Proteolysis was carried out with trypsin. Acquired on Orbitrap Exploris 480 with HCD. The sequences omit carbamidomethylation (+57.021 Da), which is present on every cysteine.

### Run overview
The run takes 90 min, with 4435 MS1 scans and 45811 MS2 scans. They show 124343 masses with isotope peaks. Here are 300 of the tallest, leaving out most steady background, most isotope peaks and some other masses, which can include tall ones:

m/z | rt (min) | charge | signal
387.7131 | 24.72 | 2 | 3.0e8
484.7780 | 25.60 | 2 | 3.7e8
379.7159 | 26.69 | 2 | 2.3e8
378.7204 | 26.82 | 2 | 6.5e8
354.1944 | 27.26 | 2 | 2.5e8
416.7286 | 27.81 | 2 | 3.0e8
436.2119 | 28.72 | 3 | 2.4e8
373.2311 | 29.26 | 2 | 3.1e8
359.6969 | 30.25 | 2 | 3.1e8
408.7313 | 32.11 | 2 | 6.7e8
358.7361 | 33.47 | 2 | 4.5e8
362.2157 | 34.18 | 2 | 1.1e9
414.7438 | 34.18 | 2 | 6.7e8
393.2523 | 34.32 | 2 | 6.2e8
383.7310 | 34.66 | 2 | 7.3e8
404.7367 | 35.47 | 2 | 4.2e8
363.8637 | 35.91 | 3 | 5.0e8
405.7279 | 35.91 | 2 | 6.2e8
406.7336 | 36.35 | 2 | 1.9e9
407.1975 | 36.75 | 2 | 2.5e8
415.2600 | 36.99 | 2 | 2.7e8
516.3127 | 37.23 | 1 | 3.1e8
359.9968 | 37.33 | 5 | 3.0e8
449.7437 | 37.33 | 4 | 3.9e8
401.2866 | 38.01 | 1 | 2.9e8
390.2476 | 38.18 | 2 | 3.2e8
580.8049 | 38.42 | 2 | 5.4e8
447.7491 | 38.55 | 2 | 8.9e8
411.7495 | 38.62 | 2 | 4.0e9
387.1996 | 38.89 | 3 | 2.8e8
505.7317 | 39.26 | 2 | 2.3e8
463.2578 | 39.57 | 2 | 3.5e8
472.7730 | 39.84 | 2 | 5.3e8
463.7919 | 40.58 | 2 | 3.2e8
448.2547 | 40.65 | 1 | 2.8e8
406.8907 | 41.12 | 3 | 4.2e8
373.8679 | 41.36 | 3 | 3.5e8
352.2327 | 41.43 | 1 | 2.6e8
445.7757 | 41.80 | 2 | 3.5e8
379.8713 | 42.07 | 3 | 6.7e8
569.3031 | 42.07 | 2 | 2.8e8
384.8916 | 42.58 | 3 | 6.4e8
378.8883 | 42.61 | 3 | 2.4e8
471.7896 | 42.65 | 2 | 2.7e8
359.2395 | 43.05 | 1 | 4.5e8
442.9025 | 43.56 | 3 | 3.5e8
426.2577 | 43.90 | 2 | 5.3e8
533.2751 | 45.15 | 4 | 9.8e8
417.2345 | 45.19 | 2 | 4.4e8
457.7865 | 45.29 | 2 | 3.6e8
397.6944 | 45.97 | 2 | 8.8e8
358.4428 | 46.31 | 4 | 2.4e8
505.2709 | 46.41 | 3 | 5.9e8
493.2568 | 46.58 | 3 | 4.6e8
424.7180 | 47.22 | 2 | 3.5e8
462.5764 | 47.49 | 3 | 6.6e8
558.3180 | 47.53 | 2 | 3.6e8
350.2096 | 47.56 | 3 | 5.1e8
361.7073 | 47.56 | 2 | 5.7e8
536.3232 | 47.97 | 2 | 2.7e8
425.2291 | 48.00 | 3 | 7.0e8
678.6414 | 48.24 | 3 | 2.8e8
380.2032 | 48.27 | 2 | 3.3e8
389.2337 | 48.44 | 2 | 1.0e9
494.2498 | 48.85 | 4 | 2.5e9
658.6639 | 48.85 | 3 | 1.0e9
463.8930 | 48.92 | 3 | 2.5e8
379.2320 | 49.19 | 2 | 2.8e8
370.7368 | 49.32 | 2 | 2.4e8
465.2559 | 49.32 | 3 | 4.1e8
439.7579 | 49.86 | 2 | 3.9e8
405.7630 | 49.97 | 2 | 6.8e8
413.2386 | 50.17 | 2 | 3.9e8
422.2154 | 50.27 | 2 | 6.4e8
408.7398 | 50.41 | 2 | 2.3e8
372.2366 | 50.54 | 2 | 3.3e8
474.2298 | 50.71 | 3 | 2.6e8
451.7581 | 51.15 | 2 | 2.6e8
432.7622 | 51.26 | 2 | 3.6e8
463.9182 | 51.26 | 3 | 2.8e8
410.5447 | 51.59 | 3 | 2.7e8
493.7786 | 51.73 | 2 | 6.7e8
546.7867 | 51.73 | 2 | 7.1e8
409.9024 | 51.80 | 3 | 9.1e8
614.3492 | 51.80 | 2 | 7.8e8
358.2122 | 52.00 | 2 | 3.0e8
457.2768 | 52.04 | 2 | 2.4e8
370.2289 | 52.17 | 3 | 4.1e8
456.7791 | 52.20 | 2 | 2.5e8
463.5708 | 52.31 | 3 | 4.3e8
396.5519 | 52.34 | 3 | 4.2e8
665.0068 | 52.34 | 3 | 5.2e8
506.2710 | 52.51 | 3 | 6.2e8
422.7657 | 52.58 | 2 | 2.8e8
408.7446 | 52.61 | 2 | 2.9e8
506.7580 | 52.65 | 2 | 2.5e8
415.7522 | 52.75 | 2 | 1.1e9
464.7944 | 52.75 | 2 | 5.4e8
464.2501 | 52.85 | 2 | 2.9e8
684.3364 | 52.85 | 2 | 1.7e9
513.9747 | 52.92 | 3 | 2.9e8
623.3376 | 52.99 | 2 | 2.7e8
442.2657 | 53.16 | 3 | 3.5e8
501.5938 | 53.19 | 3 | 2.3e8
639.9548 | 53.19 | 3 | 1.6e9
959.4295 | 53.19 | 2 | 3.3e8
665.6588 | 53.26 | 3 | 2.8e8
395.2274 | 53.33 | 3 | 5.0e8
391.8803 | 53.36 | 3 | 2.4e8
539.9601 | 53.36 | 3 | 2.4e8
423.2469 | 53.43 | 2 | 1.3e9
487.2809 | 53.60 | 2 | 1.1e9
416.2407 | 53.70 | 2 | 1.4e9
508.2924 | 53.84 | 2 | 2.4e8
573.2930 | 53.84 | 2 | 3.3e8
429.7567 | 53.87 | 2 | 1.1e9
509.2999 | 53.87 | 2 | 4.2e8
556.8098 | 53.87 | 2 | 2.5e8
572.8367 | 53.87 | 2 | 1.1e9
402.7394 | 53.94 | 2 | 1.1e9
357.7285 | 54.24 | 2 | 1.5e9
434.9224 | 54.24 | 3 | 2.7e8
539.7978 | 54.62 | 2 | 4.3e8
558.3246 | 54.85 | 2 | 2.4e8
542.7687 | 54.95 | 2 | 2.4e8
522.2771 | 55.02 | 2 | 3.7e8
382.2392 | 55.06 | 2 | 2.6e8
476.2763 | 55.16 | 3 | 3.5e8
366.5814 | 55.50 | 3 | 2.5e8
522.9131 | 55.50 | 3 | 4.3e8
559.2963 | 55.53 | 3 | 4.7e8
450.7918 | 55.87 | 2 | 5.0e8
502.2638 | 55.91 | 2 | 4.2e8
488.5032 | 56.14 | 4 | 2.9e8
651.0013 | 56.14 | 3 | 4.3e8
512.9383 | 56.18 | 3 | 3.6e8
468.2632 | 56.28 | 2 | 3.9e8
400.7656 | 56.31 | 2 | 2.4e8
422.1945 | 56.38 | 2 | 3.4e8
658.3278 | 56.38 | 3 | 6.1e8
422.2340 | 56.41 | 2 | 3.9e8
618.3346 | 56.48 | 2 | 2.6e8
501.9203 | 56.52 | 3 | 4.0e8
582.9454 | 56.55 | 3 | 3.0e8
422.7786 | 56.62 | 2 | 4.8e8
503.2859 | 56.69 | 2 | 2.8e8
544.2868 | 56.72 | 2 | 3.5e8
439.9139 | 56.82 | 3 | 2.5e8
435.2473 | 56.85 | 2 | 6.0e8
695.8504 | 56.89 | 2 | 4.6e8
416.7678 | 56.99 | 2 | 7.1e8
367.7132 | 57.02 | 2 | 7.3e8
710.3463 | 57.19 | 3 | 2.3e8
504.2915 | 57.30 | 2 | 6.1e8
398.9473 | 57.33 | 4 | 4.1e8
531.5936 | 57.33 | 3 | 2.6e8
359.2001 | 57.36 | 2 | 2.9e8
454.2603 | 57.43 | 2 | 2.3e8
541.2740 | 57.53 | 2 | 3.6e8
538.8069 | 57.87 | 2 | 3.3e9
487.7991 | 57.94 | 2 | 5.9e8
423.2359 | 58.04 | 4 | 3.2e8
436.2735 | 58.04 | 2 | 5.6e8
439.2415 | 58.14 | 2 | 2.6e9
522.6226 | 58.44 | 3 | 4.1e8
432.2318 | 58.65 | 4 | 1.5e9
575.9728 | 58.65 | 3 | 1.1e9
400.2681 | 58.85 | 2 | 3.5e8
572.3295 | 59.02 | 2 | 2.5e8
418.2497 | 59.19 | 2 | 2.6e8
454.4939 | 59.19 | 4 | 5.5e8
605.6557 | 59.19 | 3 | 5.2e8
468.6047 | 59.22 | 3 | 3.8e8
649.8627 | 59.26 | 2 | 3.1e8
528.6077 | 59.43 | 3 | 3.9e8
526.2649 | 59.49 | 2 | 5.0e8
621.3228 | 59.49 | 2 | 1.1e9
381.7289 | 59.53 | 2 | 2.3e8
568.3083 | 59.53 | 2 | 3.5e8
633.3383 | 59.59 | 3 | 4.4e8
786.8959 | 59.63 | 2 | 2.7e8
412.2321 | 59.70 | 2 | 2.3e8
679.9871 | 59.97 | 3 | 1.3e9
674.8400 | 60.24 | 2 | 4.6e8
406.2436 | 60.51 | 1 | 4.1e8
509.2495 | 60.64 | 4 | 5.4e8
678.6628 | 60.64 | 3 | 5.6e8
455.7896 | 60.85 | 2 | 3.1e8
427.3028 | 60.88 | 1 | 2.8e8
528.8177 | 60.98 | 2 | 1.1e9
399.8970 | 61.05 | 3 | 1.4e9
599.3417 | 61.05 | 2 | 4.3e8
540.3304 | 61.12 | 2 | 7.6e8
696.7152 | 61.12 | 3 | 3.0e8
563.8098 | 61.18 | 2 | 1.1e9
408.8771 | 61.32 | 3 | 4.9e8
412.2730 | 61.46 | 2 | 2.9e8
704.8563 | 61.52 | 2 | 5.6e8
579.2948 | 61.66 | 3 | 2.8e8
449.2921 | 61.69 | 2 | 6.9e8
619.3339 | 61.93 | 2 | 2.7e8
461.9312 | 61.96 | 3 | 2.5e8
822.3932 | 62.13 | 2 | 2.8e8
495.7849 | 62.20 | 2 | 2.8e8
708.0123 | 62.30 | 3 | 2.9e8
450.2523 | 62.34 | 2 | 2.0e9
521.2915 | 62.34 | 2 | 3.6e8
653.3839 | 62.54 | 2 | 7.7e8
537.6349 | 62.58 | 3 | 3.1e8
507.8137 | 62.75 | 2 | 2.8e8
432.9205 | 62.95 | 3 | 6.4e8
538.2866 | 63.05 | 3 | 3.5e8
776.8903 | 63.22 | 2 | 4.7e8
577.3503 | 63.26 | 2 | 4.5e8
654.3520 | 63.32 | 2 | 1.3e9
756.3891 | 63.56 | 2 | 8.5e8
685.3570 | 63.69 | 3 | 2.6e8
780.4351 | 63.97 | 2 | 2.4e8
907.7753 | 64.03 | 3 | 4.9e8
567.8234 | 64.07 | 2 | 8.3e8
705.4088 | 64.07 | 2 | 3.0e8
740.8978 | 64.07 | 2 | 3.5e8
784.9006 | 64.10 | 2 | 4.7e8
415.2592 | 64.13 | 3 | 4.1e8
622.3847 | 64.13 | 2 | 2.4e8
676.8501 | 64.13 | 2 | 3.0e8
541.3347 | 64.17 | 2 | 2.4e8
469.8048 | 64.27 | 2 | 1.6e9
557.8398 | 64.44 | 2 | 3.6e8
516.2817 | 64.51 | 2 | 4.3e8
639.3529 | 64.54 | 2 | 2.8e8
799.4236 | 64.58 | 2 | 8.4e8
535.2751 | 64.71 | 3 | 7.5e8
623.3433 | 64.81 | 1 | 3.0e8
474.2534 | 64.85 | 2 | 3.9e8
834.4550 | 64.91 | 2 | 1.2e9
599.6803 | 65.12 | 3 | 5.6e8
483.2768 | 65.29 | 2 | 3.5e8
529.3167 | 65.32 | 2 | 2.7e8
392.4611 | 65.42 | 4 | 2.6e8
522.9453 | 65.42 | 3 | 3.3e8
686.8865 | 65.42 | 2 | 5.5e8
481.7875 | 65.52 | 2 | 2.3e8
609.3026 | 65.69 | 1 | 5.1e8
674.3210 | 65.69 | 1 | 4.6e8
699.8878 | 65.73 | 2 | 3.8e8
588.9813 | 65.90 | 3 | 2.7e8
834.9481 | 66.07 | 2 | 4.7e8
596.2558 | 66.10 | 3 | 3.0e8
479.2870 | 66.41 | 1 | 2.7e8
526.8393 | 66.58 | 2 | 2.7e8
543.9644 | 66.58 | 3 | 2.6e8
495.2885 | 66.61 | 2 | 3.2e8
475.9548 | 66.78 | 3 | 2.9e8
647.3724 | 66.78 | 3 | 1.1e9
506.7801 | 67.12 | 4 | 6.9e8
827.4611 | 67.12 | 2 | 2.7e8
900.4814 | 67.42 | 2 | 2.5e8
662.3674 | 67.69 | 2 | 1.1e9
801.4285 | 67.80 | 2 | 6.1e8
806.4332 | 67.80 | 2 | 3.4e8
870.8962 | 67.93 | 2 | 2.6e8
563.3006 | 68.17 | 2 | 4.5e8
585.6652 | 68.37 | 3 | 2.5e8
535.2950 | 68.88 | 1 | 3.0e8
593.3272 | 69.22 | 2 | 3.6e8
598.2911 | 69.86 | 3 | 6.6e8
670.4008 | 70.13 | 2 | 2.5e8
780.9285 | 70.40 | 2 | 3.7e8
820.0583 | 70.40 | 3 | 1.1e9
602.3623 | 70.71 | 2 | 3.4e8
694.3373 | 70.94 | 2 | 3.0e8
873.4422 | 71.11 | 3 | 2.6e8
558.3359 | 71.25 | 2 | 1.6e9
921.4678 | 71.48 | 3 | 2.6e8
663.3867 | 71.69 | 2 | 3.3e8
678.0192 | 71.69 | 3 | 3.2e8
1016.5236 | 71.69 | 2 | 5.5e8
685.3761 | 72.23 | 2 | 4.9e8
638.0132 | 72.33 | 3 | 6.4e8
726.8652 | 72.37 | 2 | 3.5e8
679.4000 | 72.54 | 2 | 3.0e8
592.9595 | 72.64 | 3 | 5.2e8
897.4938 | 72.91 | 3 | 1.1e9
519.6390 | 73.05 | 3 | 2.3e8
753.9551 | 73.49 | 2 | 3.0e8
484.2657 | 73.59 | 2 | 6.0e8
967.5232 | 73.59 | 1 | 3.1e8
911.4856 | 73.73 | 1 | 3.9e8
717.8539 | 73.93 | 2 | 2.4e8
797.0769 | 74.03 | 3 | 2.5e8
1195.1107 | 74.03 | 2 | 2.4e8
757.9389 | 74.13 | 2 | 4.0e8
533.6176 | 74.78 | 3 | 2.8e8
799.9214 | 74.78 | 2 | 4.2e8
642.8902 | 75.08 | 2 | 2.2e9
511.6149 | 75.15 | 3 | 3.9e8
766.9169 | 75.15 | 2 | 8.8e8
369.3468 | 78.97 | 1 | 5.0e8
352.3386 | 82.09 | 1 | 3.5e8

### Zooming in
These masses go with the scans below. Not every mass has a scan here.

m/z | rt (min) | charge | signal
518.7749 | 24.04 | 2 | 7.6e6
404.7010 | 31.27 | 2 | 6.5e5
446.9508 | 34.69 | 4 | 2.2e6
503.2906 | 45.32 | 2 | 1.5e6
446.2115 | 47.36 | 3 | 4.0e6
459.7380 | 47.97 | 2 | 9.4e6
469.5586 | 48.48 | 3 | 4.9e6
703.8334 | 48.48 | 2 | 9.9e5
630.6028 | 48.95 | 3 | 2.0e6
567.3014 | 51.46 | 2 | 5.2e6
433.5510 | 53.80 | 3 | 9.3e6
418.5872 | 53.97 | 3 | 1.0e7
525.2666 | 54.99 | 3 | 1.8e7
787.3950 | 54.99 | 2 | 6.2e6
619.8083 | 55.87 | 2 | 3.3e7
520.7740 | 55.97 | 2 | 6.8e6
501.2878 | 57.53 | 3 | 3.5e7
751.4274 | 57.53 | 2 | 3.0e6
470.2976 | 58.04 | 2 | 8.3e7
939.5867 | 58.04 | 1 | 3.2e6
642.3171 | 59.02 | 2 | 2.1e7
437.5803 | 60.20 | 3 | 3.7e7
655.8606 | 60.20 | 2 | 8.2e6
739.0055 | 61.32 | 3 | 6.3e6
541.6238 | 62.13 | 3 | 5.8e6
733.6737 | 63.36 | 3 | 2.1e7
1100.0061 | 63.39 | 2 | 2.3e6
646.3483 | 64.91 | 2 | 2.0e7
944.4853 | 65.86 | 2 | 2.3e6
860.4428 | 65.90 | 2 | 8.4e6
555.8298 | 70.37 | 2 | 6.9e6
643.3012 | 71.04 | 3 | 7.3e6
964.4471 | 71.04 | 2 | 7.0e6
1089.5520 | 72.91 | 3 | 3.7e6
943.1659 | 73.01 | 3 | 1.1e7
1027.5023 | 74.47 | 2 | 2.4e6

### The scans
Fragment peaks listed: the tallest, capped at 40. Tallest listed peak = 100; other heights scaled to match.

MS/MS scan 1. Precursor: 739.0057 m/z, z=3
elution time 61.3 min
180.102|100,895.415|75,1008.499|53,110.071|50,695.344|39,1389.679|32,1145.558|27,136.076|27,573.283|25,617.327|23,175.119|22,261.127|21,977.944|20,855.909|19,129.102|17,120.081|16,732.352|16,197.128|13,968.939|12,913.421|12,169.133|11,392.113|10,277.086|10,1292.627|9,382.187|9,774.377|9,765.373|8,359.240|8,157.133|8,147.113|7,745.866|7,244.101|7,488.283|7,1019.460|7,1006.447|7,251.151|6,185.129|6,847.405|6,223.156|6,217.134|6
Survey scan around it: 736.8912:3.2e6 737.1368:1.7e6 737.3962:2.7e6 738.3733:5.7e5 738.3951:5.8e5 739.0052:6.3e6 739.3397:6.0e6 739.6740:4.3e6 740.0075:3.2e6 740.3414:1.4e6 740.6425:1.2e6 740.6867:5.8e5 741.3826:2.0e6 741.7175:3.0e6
Assignment: IM(+15.99)EDYGTPFHIYDEEAIR
Chance of being right: 0.99
Assignments: y7 895.415, y8 1008.499, Imm-H 110.071, y11²⁺ 695.344, y11 1389.679, y9 1145.558, Imm-Y 136.076, y9²⁺ 573.283, y5 617.327, y1 175.119, b2 261.127, y16²⁺ 977.944, y14²⁺ 855.909, Imm-F 120.081, y6 732.352, b2-CH4SO 197.128, y16-H2O²⁺ 968.939, y15²⁺ 913.421, int. M(+15.99)ED 392.113, int. M(+15.99)E 277.086, y10 1292.627, int. PFH 382.187, y13²⁺ 774.377, y13-H2O²⁺ 765.373, y3 359.240, int. AI-CO 157.133, y12²⁺ 745.866, y4 488.283, b9-CH4SO 1006.447, int. HI 251.151, int. AI 185.129, int. HI-CO 223.156

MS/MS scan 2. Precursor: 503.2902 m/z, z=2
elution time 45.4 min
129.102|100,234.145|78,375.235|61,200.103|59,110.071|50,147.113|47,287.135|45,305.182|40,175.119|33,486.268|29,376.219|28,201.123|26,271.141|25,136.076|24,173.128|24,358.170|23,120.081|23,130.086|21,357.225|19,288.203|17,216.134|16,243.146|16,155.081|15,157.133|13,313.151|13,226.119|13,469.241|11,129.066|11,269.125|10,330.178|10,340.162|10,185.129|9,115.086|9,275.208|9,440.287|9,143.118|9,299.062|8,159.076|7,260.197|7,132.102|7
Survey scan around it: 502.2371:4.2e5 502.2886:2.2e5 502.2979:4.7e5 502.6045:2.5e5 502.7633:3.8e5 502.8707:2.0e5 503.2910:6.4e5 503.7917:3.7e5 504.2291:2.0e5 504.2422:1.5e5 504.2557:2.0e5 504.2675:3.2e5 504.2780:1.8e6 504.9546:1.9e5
Assignment: QAVFDGLKK
Chance of being right: 0.40
Assignments: y1-H2O 129.102, b2 200.103, y1 147.113, Imm-F 120.081, y1-NH3 130.086, y2 275.208

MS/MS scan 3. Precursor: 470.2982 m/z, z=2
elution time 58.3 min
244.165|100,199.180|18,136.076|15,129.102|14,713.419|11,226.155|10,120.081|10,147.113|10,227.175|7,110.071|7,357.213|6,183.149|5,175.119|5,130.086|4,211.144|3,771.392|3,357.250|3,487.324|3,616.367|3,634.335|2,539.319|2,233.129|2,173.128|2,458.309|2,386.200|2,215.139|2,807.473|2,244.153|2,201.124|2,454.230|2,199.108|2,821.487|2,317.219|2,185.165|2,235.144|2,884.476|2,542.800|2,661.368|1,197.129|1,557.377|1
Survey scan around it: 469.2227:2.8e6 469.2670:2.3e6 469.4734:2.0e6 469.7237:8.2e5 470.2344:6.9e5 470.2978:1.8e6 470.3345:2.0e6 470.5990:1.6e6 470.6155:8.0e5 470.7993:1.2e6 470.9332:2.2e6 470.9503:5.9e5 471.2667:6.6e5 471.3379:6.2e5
Assignment: ILPEGLGIK
Chance of being right: 0.98
Assignments: y5²⁺ 244.165, a2 199.180, y1-H2O 129.102, y7 713.419, y1 147.113, b2 227.175, y7²⁺ 357.213, int. LP-CO 183.149, y1-NH3 130.086, int. LP 211.144, y5 487.324, y6 616.367, int. PEGLG 454.230, y3 317.219

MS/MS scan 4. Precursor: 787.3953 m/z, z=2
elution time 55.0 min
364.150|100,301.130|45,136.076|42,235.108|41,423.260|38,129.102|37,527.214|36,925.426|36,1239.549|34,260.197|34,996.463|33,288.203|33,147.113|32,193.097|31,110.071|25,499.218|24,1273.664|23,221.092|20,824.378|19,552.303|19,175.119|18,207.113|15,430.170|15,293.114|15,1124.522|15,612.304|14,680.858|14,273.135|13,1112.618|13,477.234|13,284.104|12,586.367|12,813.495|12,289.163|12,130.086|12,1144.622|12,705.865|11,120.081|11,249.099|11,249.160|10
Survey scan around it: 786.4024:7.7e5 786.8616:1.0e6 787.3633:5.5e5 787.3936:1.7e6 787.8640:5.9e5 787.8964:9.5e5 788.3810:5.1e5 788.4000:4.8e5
Assignment: YHEELESLAQNIK
Chance of being right: 0.85
Assignments: b2 301.130, Imm-Y 136.076, y1-H2O 129.102, y2 260.197, y1 147.113, Imm-H 110.071, y11 1273.664, b3 430.170, a2 273.135, y1-NH3 130.086, y10 1144.622, y12²⁺ 705.865

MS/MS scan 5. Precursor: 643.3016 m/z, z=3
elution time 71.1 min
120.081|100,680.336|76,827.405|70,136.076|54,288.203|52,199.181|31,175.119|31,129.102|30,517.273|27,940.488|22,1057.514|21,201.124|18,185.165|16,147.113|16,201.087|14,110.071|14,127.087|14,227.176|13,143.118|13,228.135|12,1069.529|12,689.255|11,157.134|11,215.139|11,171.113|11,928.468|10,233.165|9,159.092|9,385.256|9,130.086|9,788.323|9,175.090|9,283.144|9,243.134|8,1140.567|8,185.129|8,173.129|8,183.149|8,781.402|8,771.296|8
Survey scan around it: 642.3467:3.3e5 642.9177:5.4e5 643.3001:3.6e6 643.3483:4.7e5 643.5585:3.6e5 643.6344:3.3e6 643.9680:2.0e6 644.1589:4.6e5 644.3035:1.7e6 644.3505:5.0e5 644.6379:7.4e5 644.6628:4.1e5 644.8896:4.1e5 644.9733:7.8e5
Assignment: AMNNEEVAELFYNDLR
Chance of being right: 0.99
Assignments: Imm-F 120.081, y5 680.336, y6 827.405, Imm-Y 136.076, y2 288.203, y1 175.119, y4 517.273, y7 940.488, int. AE 201.087, int. VA-CO 143.118, y8 1069.529, b6 689.255, int. EL-CO 215.139, int. VA 171.113, b7 788.323, a2 175.090, int. EL 243.134, y9 1140.567, b7-NH3 771.296

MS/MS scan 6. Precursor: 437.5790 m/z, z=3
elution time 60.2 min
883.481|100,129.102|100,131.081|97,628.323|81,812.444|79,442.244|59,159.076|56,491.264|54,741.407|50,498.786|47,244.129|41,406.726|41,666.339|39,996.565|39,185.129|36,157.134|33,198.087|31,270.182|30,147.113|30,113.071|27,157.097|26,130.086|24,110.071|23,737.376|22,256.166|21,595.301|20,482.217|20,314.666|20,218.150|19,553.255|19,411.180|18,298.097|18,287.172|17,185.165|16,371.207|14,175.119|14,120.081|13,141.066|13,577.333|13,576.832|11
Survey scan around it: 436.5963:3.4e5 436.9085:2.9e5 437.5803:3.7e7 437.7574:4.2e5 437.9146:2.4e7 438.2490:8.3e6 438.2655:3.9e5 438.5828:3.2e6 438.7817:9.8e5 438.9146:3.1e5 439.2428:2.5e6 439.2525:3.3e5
Assignment: ASGVLAALHCLAK
Chance of being right: 0.99
Assignments: y8 883.481, y1-H2O 129.102, a2 131.081, y5 628.323, y7 812.444, y8²⁺ 442.244, b2 159.076, y4 491.264, y6 741.407, y9²⁺ 498.786, int. SGV 244.129, y7²⁺ 406.726, y9 996.565, int. LA 185.129, int. LA-CO 157.134, b3-H2O 198.087, int. GVL 270.182, y1 147.113, int. GV 157.097, y1-NH3 130.086, Imm-H 110.071, int. LAA 256.166, int. ALHC 482.217, y5²⁺ 314.666, y2 218.150, int. LHC 411.180, int. HC 298.097, y6²⁺ 371.207, b2-H2O 141.066, y11²⁺ 13C 577.333, y11²⁺ 576.832

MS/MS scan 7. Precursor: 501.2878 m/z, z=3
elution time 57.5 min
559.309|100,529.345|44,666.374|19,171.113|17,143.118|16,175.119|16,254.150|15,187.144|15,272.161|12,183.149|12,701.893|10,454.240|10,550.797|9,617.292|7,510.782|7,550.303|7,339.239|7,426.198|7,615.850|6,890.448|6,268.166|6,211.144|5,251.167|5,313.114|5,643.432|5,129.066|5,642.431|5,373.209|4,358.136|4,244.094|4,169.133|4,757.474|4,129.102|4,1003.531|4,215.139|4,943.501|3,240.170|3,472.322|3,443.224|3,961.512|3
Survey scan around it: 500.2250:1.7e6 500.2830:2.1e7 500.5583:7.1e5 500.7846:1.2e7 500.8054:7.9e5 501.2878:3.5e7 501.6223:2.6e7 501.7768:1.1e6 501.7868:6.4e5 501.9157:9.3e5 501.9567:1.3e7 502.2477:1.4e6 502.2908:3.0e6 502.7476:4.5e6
Assignment: VATIPLGYADGLRR
Chance of being right: 0.99
Assignments: y10²⁺ 559.309, y12²⁺ 666.374, b2 171.113, a2 143.118, y1 175.119, b3-H2O 254.150, int. TI-CO 187.144, b3 272.161, int. IP-CO 183.149, y13²⁺ 701.893, y8²⁺ 454.240, y10-NH3²⁺ 550.797, int. PLGYAD 617.292, y9²⁺ 510.782, y10-H2O²⁺ 550.303, y11²⁺ 615.850, y8-NH3 890.448, int. PLG 268.166, int. IP 211.144, y4²⁺ 251.167, int. ADG 244.094, y9-NH3 1003.531, int. TI 215.139

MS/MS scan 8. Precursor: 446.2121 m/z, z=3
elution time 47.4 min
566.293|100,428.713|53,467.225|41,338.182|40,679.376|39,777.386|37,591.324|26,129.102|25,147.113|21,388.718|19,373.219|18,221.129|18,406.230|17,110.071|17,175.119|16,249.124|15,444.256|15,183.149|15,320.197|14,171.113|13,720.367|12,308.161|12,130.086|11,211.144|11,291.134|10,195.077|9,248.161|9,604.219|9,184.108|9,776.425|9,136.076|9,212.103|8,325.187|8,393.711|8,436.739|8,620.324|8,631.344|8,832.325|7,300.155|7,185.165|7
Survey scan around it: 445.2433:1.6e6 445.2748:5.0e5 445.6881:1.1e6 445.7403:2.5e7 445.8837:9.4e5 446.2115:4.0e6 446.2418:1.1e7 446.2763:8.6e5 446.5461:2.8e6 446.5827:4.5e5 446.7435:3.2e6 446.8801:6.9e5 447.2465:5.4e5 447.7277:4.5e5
Assignment: MDHGYLDVSATK
Chance of being right: 0.90
Assignments: y1-H2O 129.102, y1 147.113, y4 406.230, Imm-H 110.071, y1-NH3 130.086, y2 248.161, b5 604.219, Imm-Y 136.076, y6 620.324, b7 832.325

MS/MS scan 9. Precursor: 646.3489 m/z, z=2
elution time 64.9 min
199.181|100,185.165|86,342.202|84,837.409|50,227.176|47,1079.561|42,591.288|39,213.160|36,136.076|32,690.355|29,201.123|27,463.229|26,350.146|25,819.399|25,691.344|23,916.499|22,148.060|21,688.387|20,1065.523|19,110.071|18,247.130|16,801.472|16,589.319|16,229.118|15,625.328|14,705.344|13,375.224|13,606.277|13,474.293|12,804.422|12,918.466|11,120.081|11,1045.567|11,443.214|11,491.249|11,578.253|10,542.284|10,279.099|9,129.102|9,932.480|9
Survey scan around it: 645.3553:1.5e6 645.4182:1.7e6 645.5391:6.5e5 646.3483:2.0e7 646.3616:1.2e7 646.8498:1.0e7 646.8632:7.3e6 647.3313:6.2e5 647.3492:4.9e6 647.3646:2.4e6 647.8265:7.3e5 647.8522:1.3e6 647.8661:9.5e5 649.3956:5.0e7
Assignment: LLDIPDHLQVE
Chance of being right: 0.99
Assignments: a2 199.181, b3 342.202, y7 837.409, b2 227.176, int. PDHLQ 591.288, int. PDHLQV 690.355, int. IPDH 463.229, int. PDH 350.146, y7-H2O 819.399, y1 148.060, y9 1065.523, Imm-H 110.071, y2 247.130, y2-H2O 229.118, y5 625.328, b7 804.422, b9 1045.567, y8-H2O 932.480

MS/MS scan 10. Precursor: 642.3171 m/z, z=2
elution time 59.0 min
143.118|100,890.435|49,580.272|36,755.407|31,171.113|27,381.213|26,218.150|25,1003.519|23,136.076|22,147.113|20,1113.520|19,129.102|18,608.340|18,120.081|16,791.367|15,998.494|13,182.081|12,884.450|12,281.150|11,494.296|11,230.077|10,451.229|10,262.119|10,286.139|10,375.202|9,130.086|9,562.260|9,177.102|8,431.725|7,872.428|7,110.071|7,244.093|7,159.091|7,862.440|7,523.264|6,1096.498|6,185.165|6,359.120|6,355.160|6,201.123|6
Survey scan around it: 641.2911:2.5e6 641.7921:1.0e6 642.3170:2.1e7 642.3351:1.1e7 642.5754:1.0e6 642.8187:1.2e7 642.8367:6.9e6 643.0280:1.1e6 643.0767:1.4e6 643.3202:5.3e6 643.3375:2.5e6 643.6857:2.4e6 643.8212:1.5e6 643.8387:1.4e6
Assignment: GLDNEFNLYAK
Chance of being right: 0.99
Assignments: a2 143.118, y6 755.407, b2 171.113, y3 381.213, y2 218.150, Imm-Y 136.076, y1 147.113, y9 1113.520, y1-H2O 129.102, y5 608.340, Imm-F 120.081, y8 998.494, y7 884.450, y4 494.296, int. DN 230.077, int. FN 262.119, b3 286.139, int. FNL 375.202, y1-NH3 130.086, int. NE 244.093, y9-NH3 1096.498, int. DNE 359.120, y2-NH3 201.123

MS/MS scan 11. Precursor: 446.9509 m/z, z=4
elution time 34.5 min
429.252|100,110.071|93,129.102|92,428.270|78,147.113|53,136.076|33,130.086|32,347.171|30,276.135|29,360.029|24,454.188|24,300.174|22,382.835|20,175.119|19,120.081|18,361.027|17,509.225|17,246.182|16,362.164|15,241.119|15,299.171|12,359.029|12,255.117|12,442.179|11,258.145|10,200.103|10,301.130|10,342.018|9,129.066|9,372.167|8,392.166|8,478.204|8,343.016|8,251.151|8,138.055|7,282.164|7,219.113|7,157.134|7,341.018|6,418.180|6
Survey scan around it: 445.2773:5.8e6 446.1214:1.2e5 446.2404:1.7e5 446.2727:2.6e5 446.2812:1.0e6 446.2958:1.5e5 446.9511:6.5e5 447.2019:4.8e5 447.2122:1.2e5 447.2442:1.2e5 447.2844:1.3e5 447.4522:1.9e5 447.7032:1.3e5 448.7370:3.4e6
Assignment: not identified

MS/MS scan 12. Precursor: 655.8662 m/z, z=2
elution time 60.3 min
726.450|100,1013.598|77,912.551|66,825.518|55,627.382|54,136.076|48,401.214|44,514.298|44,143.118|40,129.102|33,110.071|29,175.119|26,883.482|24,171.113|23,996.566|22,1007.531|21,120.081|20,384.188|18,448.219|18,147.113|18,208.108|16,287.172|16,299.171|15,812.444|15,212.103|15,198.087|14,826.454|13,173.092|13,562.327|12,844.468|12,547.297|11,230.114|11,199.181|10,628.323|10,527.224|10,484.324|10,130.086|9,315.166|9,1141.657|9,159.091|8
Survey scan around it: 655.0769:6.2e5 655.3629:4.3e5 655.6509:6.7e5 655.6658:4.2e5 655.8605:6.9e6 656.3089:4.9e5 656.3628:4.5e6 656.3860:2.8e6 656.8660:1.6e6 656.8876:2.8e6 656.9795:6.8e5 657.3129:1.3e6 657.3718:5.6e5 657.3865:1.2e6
Same neutral mass as scan 6, at another charge and at about the same time. Shared peaks include that scan's y1, y5, y7, y8 and y9.
Assignment: ASGVLAALHCLAK
Chance of being right: 0.99
Assignments: y1-H2O 129.102, Imm-H 110.071, y8 883.482, y9 996.566, y1 147.113, a4 287.172, y7 812.444, b3-H2O 198.087, b11²⁺ 547.297, y5 628.323, y1-NH3 130.086, b4 315.166

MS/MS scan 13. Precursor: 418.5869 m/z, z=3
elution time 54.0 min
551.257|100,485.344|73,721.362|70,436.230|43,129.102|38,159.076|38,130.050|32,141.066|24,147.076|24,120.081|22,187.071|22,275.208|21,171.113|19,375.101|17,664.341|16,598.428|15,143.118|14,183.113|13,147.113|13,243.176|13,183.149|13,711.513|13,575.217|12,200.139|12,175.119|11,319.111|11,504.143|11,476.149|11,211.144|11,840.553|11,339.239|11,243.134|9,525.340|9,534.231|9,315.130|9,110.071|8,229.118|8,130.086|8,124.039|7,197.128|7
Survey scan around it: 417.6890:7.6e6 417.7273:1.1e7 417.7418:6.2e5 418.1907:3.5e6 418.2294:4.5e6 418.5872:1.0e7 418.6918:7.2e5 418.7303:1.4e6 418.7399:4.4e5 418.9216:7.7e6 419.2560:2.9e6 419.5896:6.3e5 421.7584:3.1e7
Assignment: GEQVELLPIKK
Chance of being right: 0.99
Assignments: y4 485.344, y1-H2O 129.102, a2 159.076, b2 187.071, y2 275.208, y5 598.428, y1 147.113, y4²⁺ 243.176, y6 711.513, y7 840.553, int. PIK 339.239, y9-H2O²⁺ 525.340, b3 315.130, y1-NH3 130.086

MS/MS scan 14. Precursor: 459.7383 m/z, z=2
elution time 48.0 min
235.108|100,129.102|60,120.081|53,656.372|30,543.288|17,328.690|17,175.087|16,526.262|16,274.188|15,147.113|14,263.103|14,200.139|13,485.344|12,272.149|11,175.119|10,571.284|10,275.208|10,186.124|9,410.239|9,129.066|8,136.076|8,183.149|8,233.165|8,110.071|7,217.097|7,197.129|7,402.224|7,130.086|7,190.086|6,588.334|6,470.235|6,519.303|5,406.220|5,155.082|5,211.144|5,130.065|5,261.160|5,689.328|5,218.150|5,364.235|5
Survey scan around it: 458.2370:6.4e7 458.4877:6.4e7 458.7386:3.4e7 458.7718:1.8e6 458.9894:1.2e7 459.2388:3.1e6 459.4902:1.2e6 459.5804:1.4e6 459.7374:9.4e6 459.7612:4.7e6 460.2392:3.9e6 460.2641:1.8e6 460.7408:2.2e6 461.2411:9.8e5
Assignment: no peptide assigned

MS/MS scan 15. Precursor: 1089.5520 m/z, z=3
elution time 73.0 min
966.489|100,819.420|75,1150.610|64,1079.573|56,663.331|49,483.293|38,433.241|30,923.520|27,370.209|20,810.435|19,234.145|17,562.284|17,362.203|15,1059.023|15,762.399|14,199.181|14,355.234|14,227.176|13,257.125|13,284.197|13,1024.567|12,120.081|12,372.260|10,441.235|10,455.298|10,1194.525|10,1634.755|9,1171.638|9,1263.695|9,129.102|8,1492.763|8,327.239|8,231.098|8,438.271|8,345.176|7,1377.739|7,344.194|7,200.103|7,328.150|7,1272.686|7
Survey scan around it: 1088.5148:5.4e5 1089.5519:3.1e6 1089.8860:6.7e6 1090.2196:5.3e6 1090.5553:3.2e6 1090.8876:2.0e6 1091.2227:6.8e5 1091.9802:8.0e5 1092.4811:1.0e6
Assignment: LLGAQPTEITFTSGGTEADNLAIFGVTEAQSK
Chance of being right: 0.99
Assignments: y9 966.489, y8 819.420, y11 1150.610, y10 1079.573, y6 663.331, b5 483.293, y4 433.241, b9 923.520, int. LGAQ 370.209, b8 810.435, y2 234.145, y5 562.284, y3 362.203, y7 762.399, a2 199.181, b4 355.234, b2 227.176, int. GAQ 257.125, b3 284.197, b10 1024.567, Imm-F 120.081, int. PTEI 441.235, a5 455.298, b11 1171.638, y12 1263.695, y1-H2O 129.102, y14 1492.763, a4 327.239, int. TE 231.098, y3-NH3 345.176, y13 1377.739, y3-H2O 344.194, int. AQ 200.103, int. PTE 328.150, b12 1272.686

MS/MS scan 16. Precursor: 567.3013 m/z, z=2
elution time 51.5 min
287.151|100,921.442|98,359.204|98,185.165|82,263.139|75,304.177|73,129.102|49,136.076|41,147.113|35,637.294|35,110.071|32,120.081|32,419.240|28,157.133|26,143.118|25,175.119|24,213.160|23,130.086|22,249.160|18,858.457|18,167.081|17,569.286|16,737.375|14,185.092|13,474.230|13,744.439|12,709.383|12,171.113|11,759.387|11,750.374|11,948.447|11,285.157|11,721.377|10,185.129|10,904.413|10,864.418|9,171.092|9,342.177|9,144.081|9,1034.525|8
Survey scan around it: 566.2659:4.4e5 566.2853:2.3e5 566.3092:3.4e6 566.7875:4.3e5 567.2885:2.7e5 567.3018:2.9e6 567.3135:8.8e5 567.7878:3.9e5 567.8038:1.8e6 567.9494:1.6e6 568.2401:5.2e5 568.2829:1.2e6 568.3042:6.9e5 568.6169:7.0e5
Assignment: VIGNIYDPSR
Chance of being right: 0.99
Assignments: y8 921.442, y3 359.204, a2 185.165, Imm-Y 136.076, y5 637.294, y1 175.119, b2 213.160, y4 474.230, y6 750.374, int. IGN 285.157, y8-NH3 904.413, y7 864.418, y3-NH3 342.177, y9 1034.525

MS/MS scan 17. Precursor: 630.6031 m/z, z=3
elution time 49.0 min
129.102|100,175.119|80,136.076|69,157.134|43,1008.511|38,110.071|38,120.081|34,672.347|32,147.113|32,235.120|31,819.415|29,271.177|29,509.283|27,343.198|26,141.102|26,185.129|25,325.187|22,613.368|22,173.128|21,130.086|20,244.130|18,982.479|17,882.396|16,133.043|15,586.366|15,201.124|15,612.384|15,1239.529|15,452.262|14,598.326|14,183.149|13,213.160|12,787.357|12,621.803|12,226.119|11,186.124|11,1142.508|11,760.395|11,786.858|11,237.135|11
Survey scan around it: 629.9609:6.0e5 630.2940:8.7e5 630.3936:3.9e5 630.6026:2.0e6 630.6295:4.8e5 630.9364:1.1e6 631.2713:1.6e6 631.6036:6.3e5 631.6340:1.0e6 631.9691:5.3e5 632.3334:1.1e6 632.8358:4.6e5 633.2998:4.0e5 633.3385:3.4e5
Assignment: ISDGCTNCYFYGPHAK
Chance of being right: 0.99
Assignments: y1-H2O 129.102, Imm-Y 136.076, Imm-H 110.071, Imm-F 120.081, y6 672.347, y1 147.113, y7 819.415, y5 509.283, a2 173.128, y1-NH3 130.086, y8 982.479, Imm-C(cam) 133.043, b2 201.124, y10-NH3 1239.529, y4 452.262, y9 1142.508

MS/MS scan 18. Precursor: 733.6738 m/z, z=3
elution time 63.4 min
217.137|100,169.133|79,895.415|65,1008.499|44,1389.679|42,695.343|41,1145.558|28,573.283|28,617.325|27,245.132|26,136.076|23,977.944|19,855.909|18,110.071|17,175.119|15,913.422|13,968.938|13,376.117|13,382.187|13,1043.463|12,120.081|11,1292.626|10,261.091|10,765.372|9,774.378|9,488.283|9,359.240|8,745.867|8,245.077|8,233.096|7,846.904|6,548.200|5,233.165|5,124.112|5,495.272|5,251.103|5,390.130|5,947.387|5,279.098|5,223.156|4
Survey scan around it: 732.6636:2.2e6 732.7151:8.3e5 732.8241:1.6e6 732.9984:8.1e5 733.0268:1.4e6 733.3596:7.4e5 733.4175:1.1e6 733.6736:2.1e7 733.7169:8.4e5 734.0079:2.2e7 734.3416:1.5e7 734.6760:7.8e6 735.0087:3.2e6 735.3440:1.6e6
Relative to scan 1, the neutral mass is about 16.00 Da lighter. Shared peaks include scan 1's y10, y11, y11²⁺, y12²⁺, y13²⁺, y14²⁺, y15²⁺ and y16²⁺. Moved by the same mass: scan 1's b2 to 245.132.
Assignment: IMEDYGTPFHIYDEEAIR
Chance of being right: 0.99
Assignments: a2 217.137, y7 895.415, y8 1008.499, y11 1389.679, y11²⁺ 695.343, y9 1145.558, y9²⁺ 573.283, y5 617.325, b2 245.132, Imm-Y 136.076, y16²⁺ 977.944, y14²⁺ 855.909, Imm-H 110.071, y1 175.119, y15²⁺ 913.422, y16-H2O²⁺ 968.938, int. MED 376.117, int. PFH 382.187, y17²⁺ 1043.463, Imm-F 120.081, y10 1292.626, int. ME 261.091, y13-H2O²⁺ 765.372, y13²⁺ 774.378, y4 488.283, y3 359.240, y12²⁺ 745.867, int. ED 245.077, int. ME-CO 233.096, y14-H2O²⁺ 846.904, int. PFHI 495.272, int. DY-CO 251.103, int. DY 279.098

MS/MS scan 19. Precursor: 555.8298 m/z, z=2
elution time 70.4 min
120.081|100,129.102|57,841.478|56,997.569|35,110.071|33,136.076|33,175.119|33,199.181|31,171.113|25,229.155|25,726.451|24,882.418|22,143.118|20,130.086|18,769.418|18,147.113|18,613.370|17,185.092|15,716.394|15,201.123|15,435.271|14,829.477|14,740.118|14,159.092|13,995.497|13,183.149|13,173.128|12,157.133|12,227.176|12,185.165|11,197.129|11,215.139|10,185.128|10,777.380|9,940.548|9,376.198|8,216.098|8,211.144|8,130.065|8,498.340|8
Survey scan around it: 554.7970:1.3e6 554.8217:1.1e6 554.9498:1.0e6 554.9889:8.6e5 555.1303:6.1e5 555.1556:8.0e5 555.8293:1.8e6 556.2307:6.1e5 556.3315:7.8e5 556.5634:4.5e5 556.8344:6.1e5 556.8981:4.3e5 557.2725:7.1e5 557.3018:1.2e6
Assignment: LGVDLDRLPL
Chance of being right: 0.99
Assignments: y7 841.478, y9 997.569, b2 171.113, y2 229.155, y6 726.451, a2 143.118, b7 769.418, y5 613.370, y8 940.548, y2-H2O 211.144, y4 498.340

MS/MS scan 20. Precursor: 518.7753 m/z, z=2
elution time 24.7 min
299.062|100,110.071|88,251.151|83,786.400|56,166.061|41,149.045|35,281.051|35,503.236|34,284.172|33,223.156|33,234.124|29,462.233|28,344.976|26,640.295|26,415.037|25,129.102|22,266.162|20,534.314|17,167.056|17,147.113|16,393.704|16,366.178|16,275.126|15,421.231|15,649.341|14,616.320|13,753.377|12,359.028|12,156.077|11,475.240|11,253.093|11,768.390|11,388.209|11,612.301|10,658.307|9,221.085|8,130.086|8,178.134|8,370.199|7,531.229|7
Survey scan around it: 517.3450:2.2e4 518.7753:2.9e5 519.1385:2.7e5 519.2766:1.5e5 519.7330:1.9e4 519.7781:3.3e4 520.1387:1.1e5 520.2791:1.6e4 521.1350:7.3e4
Assignment: LHHDIHHK
Chance of being right: 0.99
Assignments: Imm-H 110.071, b2 251.151, y6 786.400, b4 503.236, y2 284.172, a2 223.156, y7²⁺ 462.233, y1-H2O 129.102, y2-H2O 266.162, y4 534.314, y1 147.113, y6²⁺ 393.704, int. HDI 366.178, int. HH 275.126, y3 421.231, y5 649.341, b5 616.320, b6 753.377, a4 475.240, int. HD 253.093, y6-H2O 768.390, b3 388.209, y1-NH3 130.086, b3-H2O 370.199

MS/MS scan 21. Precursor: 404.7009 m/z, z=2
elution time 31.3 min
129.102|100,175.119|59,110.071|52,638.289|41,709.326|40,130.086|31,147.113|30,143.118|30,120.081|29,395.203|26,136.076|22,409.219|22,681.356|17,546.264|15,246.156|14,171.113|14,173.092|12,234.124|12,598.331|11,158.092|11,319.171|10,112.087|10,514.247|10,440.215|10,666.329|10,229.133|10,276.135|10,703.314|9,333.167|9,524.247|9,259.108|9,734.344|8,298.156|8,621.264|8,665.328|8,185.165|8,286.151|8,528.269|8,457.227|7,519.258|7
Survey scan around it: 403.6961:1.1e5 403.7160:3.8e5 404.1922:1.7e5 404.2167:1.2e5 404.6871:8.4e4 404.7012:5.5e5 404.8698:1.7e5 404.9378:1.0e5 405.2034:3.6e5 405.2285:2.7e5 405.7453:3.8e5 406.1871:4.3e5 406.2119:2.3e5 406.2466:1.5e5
Assignment: VANDYAR
Chance of being right: 0.98
Assignments: y1 175.119, y5 638.289, y6 709.326, a2 143.118, Imm-Y 136.076, y3 409.219, y2 246.156, b2 171.113, y1-NH3 158.092, Imm-R-NH3 112.087, y4 524.247, y5-NH3 621.264

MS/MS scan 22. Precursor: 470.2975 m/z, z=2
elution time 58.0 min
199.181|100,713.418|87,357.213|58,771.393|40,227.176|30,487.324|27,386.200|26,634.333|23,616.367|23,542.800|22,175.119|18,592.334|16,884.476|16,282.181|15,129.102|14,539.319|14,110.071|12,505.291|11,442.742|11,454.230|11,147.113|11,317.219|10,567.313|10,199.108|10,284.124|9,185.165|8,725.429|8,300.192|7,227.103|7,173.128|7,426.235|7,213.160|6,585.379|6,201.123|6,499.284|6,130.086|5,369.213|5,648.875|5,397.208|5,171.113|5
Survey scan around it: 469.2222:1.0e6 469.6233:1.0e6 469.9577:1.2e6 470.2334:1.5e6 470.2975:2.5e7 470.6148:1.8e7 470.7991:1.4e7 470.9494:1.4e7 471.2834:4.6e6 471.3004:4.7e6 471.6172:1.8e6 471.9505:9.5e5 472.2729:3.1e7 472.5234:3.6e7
Same precursor as scan 3 and at about the same time. Recurring here: that scan's b2, y1, y3, y5, y6, y7 and y7²⁺.
Assignment: ILPEGLGIK
Chance of being right: 0.99
Assignments: a2 199.181, y7 713.418, y7²⁺ 357.213, b2 227.176, y5 487.324, y6 616.367, y1-H2O 129.102, int. PEGLG 454.230, y1 147.113, y3 317.219, int. PEGLGI 567.313, int. PE-CO 199.108, int. PEG 284.124, y3-NH3 300.192, int. PE 227.103, y1-NH3 130.086, int. LPEG 397.208, int. GL 171.113
Probable co-eluting peptide: ILVSLLHEMAKR/3 at m/z 470.61, with y1 175.119, y4 505.291, y5 634.333, y6 771.393, y7 884.476

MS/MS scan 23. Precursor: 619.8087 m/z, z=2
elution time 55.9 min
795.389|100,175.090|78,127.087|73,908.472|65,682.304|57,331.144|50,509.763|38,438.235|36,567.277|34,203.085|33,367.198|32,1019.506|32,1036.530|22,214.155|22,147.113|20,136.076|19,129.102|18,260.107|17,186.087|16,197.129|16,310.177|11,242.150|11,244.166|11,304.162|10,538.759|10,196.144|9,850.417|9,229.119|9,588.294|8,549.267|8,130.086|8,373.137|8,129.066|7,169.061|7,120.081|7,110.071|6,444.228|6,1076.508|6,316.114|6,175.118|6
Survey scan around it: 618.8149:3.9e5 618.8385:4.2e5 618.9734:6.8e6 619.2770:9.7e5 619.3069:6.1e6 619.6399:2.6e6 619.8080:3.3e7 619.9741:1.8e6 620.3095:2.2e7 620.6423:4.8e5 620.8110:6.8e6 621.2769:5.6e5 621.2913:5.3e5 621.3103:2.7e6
Assignment: AMQILDEAGYK
Chance of being right: 0.99
Assignments: y7 795.389, a2 175.090, y8 908.472, y6 682.304, b3 331.144, y9-H2O²⁺ 509.763, y4 438.235, y5 567.277, b2 203.085, y3 367.198, y9-NH3 1019.506, y9 1036.530, int. QI-CO 214.155, y1 147.113, Imm-Y 136.076, y1-H2O 129.102, int. MQ 260.107, y2 310.177, int. QI 242.150, int. LD 229.119, y5-H2O 549.267, y1-NH3 130.086, int. DEAG 373.137, int. AG 129.066, b4 444.228, int. DEA 316.114

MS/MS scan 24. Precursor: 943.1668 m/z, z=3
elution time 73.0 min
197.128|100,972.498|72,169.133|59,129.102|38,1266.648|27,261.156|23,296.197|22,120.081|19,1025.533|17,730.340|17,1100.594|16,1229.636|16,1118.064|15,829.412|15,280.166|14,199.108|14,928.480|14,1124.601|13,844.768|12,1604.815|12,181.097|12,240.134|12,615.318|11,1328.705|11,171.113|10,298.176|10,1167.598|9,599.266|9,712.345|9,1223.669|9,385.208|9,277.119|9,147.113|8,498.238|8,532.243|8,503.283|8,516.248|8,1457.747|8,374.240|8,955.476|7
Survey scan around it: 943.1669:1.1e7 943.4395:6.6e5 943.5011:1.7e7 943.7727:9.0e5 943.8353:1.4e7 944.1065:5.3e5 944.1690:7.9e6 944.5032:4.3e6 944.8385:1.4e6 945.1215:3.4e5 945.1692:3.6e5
Assignment: VPVPTVSMVDVVFEVEKPATAEEINK
Chance of being right: 0.99
Assignments: b2 197.128, y9 972.498, a2 169.133, y1-H2O 129.102, y23²⁺ 1266.648, y2 261.156, b3 296.197, Imm-F 120.081, b10 1025.533, y10 1100.594, y11 1229.636, y20²⁺ 1118.064, int. VPT-H2O 280.166, int. PT 199.108, b11 1124.601, y23³⁺ 844.768, y14 1604.815, int. PT-H2O 181.097, y11²⁺ 615.318, y12 1328.705, int. PT-CO 171.113, int. VPT 298.176, y21²⁺ 1167.598, int. PATAEE 599.266, b12 1223.669, int. PTVS 385.208, int. FE 277.119, y1 147.113, y4 503.283, int. PTVSM 516.248, y13 1457.747, y3 374.240, y9-NH3 955.476

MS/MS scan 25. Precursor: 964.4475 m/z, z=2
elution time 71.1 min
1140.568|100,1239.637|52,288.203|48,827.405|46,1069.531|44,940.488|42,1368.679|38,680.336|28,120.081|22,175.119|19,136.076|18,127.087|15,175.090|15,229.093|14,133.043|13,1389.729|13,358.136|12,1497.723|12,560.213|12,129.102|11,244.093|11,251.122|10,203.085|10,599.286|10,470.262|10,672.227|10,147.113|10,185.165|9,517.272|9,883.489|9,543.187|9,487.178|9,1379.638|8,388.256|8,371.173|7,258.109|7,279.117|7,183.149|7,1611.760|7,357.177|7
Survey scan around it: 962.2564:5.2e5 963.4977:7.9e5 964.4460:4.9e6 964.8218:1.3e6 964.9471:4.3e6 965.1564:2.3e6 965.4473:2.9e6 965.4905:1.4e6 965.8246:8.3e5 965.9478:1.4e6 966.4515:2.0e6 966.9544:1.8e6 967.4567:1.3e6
The same neutral mass as scan 5, at another charge and at about the same time. Recurring here: scan 5's y1, y2, y4, y5, y6, y7, y8 and y9.
Assignment: AMNNEEVAELFYNDLR
Chance of being right: 0.99
Assignments: y9 1140.568, y10 1239.637, y2 288.203, y6 827.405, y8 1069.531, y7 940.488, y11 1368.679, y5 680.336, Imm-F 120.081, y1 175.119, Imm-Y 136.076, a2 175.090, int. NN 229.093, int. NNE 358.136, y12 1497.723, b5 560.213, int. NE 244.093, b2 203.085, b6-NH3 672.227, y4 517.272, b5-NH3 543.187, int. NNEE 487.178, y13 1611.760

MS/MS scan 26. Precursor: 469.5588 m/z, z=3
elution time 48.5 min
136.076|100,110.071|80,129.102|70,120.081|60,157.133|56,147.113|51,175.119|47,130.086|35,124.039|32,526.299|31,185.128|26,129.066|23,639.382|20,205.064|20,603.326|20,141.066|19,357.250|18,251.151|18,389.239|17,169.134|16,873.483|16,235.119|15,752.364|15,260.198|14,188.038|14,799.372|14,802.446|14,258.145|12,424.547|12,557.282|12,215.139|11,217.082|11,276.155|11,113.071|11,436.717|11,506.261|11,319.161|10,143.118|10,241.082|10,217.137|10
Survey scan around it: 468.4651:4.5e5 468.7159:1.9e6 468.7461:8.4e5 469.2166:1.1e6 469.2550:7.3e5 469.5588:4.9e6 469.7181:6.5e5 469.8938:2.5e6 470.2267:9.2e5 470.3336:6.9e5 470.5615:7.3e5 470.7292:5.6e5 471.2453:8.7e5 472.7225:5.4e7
Assignment: AGM(+15.99)EEAYLHIEK
Chance of being right: 0.99
Assignments: Imm-Y 136.076, Imm-H 110.071, y1-H2O 129.102, y1 147.113, y1-NH3 130.086, y4 526.299, b2 129.066, y5 639.382, int. GM(+15.99) 205.064, int. LH 251.151, y3 389.239, y7 873.483, y6 802.446, y2-H2O 258.145, y9-H2O²⁺ 557.282, y2 276.155

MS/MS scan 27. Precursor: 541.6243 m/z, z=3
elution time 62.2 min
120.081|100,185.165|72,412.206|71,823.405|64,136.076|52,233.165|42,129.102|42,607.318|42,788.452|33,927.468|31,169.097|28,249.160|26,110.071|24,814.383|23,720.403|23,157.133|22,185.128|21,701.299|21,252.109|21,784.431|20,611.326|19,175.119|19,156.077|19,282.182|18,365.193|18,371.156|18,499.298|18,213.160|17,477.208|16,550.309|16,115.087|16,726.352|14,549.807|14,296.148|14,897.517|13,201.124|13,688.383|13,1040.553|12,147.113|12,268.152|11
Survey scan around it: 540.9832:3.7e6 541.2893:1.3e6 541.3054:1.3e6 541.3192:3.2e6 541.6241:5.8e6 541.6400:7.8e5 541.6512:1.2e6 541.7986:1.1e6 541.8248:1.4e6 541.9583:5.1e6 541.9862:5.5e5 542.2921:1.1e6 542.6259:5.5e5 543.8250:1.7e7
Assignment: LVDSPAIILSHYGTH
Chance of being right: 0.99
Assignments: a2 185.165, Imm-Y 136.076, y8 927.468, Imm-H 110.071, y7 814.383, y6 701.299, y1 156.077, int. PAI 282.182, int. DSPA 371.156, b2 213.160, y4 477.208, y9 1040.553

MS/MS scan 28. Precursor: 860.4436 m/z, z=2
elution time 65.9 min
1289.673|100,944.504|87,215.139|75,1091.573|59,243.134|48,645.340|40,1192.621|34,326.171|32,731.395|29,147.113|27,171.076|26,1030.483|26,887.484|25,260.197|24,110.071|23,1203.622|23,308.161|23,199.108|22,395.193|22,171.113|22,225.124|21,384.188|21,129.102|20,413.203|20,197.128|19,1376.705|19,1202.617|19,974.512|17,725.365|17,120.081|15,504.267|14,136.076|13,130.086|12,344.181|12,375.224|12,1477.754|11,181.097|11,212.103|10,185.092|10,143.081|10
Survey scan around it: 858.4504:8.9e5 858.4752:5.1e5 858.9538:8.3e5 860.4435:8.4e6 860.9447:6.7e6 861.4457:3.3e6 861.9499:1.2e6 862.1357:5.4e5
Assignment: unassigned

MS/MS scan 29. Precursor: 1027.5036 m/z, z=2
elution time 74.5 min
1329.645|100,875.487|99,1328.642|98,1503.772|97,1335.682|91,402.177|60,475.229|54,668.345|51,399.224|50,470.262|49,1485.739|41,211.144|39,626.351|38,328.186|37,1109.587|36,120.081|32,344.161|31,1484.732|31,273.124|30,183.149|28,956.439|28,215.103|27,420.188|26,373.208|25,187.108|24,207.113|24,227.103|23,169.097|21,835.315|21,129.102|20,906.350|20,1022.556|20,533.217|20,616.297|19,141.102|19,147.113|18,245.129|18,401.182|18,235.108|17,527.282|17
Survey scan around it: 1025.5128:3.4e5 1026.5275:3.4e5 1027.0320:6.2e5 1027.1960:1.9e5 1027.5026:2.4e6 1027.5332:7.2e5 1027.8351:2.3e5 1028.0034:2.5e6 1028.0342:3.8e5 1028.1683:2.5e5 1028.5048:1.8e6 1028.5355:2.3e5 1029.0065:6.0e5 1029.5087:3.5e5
Assignment: SFAGGMPAPESFPIEEFIK
Chance of being right: 0.90
Assignments: y7 875.487, y13 1503.772, y11 1335.682, b5-H2O 402.177, y11²⁺ 668.345, int. PI 211.144, y9 1109.587, Imm-F 120.081, int. PI-CO 183.149, b5 420.188, a2 207.113, int. PE 227.103, int. PA 169.097, y1-H2O 129.102, y8 1022.556, b6-H2O 533.217, int. PIEEF 616.297, int. PA-CO 141.102, y1 147.113, int. FP 245.129, b2 235.108

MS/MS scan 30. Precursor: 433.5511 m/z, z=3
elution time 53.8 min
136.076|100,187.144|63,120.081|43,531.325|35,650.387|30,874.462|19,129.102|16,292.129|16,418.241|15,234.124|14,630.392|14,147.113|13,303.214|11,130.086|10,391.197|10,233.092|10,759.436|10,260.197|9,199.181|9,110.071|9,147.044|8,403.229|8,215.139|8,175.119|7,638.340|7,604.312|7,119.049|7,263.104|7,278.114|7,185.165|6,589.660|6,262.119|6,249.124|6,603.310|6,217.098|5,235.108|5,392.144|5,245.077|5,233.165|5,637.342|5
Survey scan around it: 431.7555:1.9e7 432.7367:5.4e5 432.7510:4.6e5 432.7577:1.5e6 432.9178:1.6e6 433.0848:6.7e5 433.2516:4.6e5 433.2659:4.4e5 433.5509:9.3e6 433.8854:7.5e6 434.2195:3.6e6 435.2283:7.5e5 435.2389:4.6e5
Assignment: not identified

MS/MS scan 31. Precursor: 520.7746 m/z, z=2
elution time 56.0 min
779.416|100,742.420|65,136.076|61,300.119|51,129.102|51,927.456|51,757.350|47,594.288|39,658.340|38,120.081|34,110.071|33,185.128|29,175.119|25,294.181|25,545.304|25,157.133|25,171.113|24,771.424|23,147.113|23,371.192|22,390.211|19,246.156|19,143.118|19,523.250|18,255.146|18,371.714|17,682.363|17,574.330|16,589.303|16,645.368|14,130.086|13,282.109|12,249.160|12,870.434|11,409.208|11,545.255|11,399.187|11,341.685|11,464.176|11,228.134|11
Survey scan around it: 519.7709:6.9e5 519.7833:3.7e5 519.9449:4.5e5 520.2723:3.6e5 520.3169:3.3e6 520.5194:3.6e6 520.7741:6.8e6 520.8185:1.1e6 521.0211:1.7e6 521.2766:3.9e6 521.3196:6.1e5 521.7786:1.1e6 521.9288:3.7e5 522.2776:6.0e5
Assignment: IGLYANDFK
Chance of being right: 0.99
Assignments: Imm-Y 136.076, y1-H2O 129.102, y8 927.456, y6 757.350, y5 594.288, Imm-F 120.081, y2 294.181, b2 171.113, y1 147.113, a2 143.118, y4 523.250, y1-NH3 130.086, y7 870.434, y3 409.208, int. YAND 464.176

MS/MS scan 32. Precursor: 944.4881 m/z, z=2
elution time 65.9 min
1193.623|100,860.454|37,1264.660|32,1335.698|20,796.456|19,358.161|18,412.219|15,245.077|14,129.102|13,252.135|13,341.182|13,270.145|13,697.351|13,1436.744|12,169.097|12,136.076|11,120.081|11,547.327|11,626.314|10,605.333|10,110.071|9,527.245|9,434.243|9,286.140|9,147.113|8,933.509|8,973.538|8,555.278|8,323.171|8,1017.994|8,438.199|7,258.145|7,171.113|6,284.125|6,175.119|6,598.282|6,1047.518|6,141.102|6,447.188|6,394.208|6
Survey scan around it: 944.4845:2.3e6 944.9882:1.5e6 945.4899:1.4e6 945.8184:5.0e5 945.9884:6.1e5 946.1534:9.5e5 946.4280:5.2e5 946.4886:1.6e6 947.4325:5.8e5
Assignment: EDLITEDVLPGTPTM(+15.99)LK
Chance of being right: 0.90
Assignments: y8 860.454, y8-CH4SO 796.456, b3 358.161, b2 245.077, y1-H2O 129.102, y5 605.333, y1 147.113, y9 973.538

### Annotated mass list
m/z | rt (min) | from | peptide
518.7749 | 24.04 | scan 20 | LHHDIHHK
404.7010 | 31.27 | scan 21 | VANDYAR
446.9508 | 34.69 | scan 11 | unknown
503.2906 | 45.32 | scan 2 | QAVFDGLKK (only a guess)
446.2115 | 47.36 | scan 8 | MDHGYLDVSATK
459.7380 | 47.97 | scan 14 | unknown
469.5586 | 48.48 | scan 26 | AGM(+15.99)EEAYLHIEK
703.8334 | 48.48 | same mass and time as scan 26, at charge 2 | AGM(+15.99)EEAYLHIEK
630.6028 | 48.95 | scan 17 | ISDGCTNCYFYGPHAK
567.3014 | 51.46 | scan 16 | VIGNIYDPSR
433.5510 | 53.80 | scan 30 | unknown
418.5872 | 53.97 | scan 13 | GEQVELLPIKK
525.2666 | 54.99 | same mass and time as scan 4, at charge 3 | YHEELESLAQNIK
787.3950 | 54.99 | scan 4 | YHEELESLAQNIK
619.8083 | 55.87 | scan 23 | AMQILDEAGYK
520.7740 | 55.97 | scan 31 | IGLYANDFK
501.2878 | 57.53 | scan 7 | VATIPLGYADGLRR
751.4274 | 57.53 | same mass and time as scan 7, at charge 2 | VATIPLGYADGLRR
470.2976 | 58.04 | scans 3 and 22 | ILPEGLGIK
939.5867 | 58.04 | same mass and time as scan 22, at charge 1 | ILPEGLGIK
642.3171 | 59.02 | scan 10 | GLDNEFNLYAK
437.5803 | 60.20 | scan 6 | ASGVLAALHCLAK
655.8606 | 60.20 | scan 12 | ASGVLAALHCLAK
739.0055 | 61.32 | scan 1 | IM(+15.99)EDYGTPFHIYDEEAIR
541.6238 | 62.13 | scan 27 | LVDSPAIILSHYGTH
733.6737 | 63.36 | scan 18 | IMEDYGTPFHIYDEEAIR
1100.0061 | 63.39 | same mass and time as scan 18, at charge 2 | IMEDYGTPFHIYDEEAIR
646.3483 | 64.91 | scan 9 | LLDIPDHLQVE
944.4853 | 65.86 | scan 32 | EDLITEDVLPGTPTM(+15.99)LK
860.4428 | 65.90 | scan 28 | unknown
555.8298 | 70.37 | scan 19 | LGVDLDRLPL
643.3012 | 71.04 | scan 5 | AMNNEEVAELFYNDLR
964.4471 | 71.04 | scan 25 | AMNNEEVAELFYNDLR
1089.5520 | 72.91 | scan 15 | LLGAQPTEITFTSGGTEADNLAIFGVTEAQSK
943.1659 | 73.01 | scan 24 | VPVPTVSMVDVVFEVEKPATAEEINK
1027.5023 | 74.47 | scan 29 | SFAGGMPAPESFPIEEFIK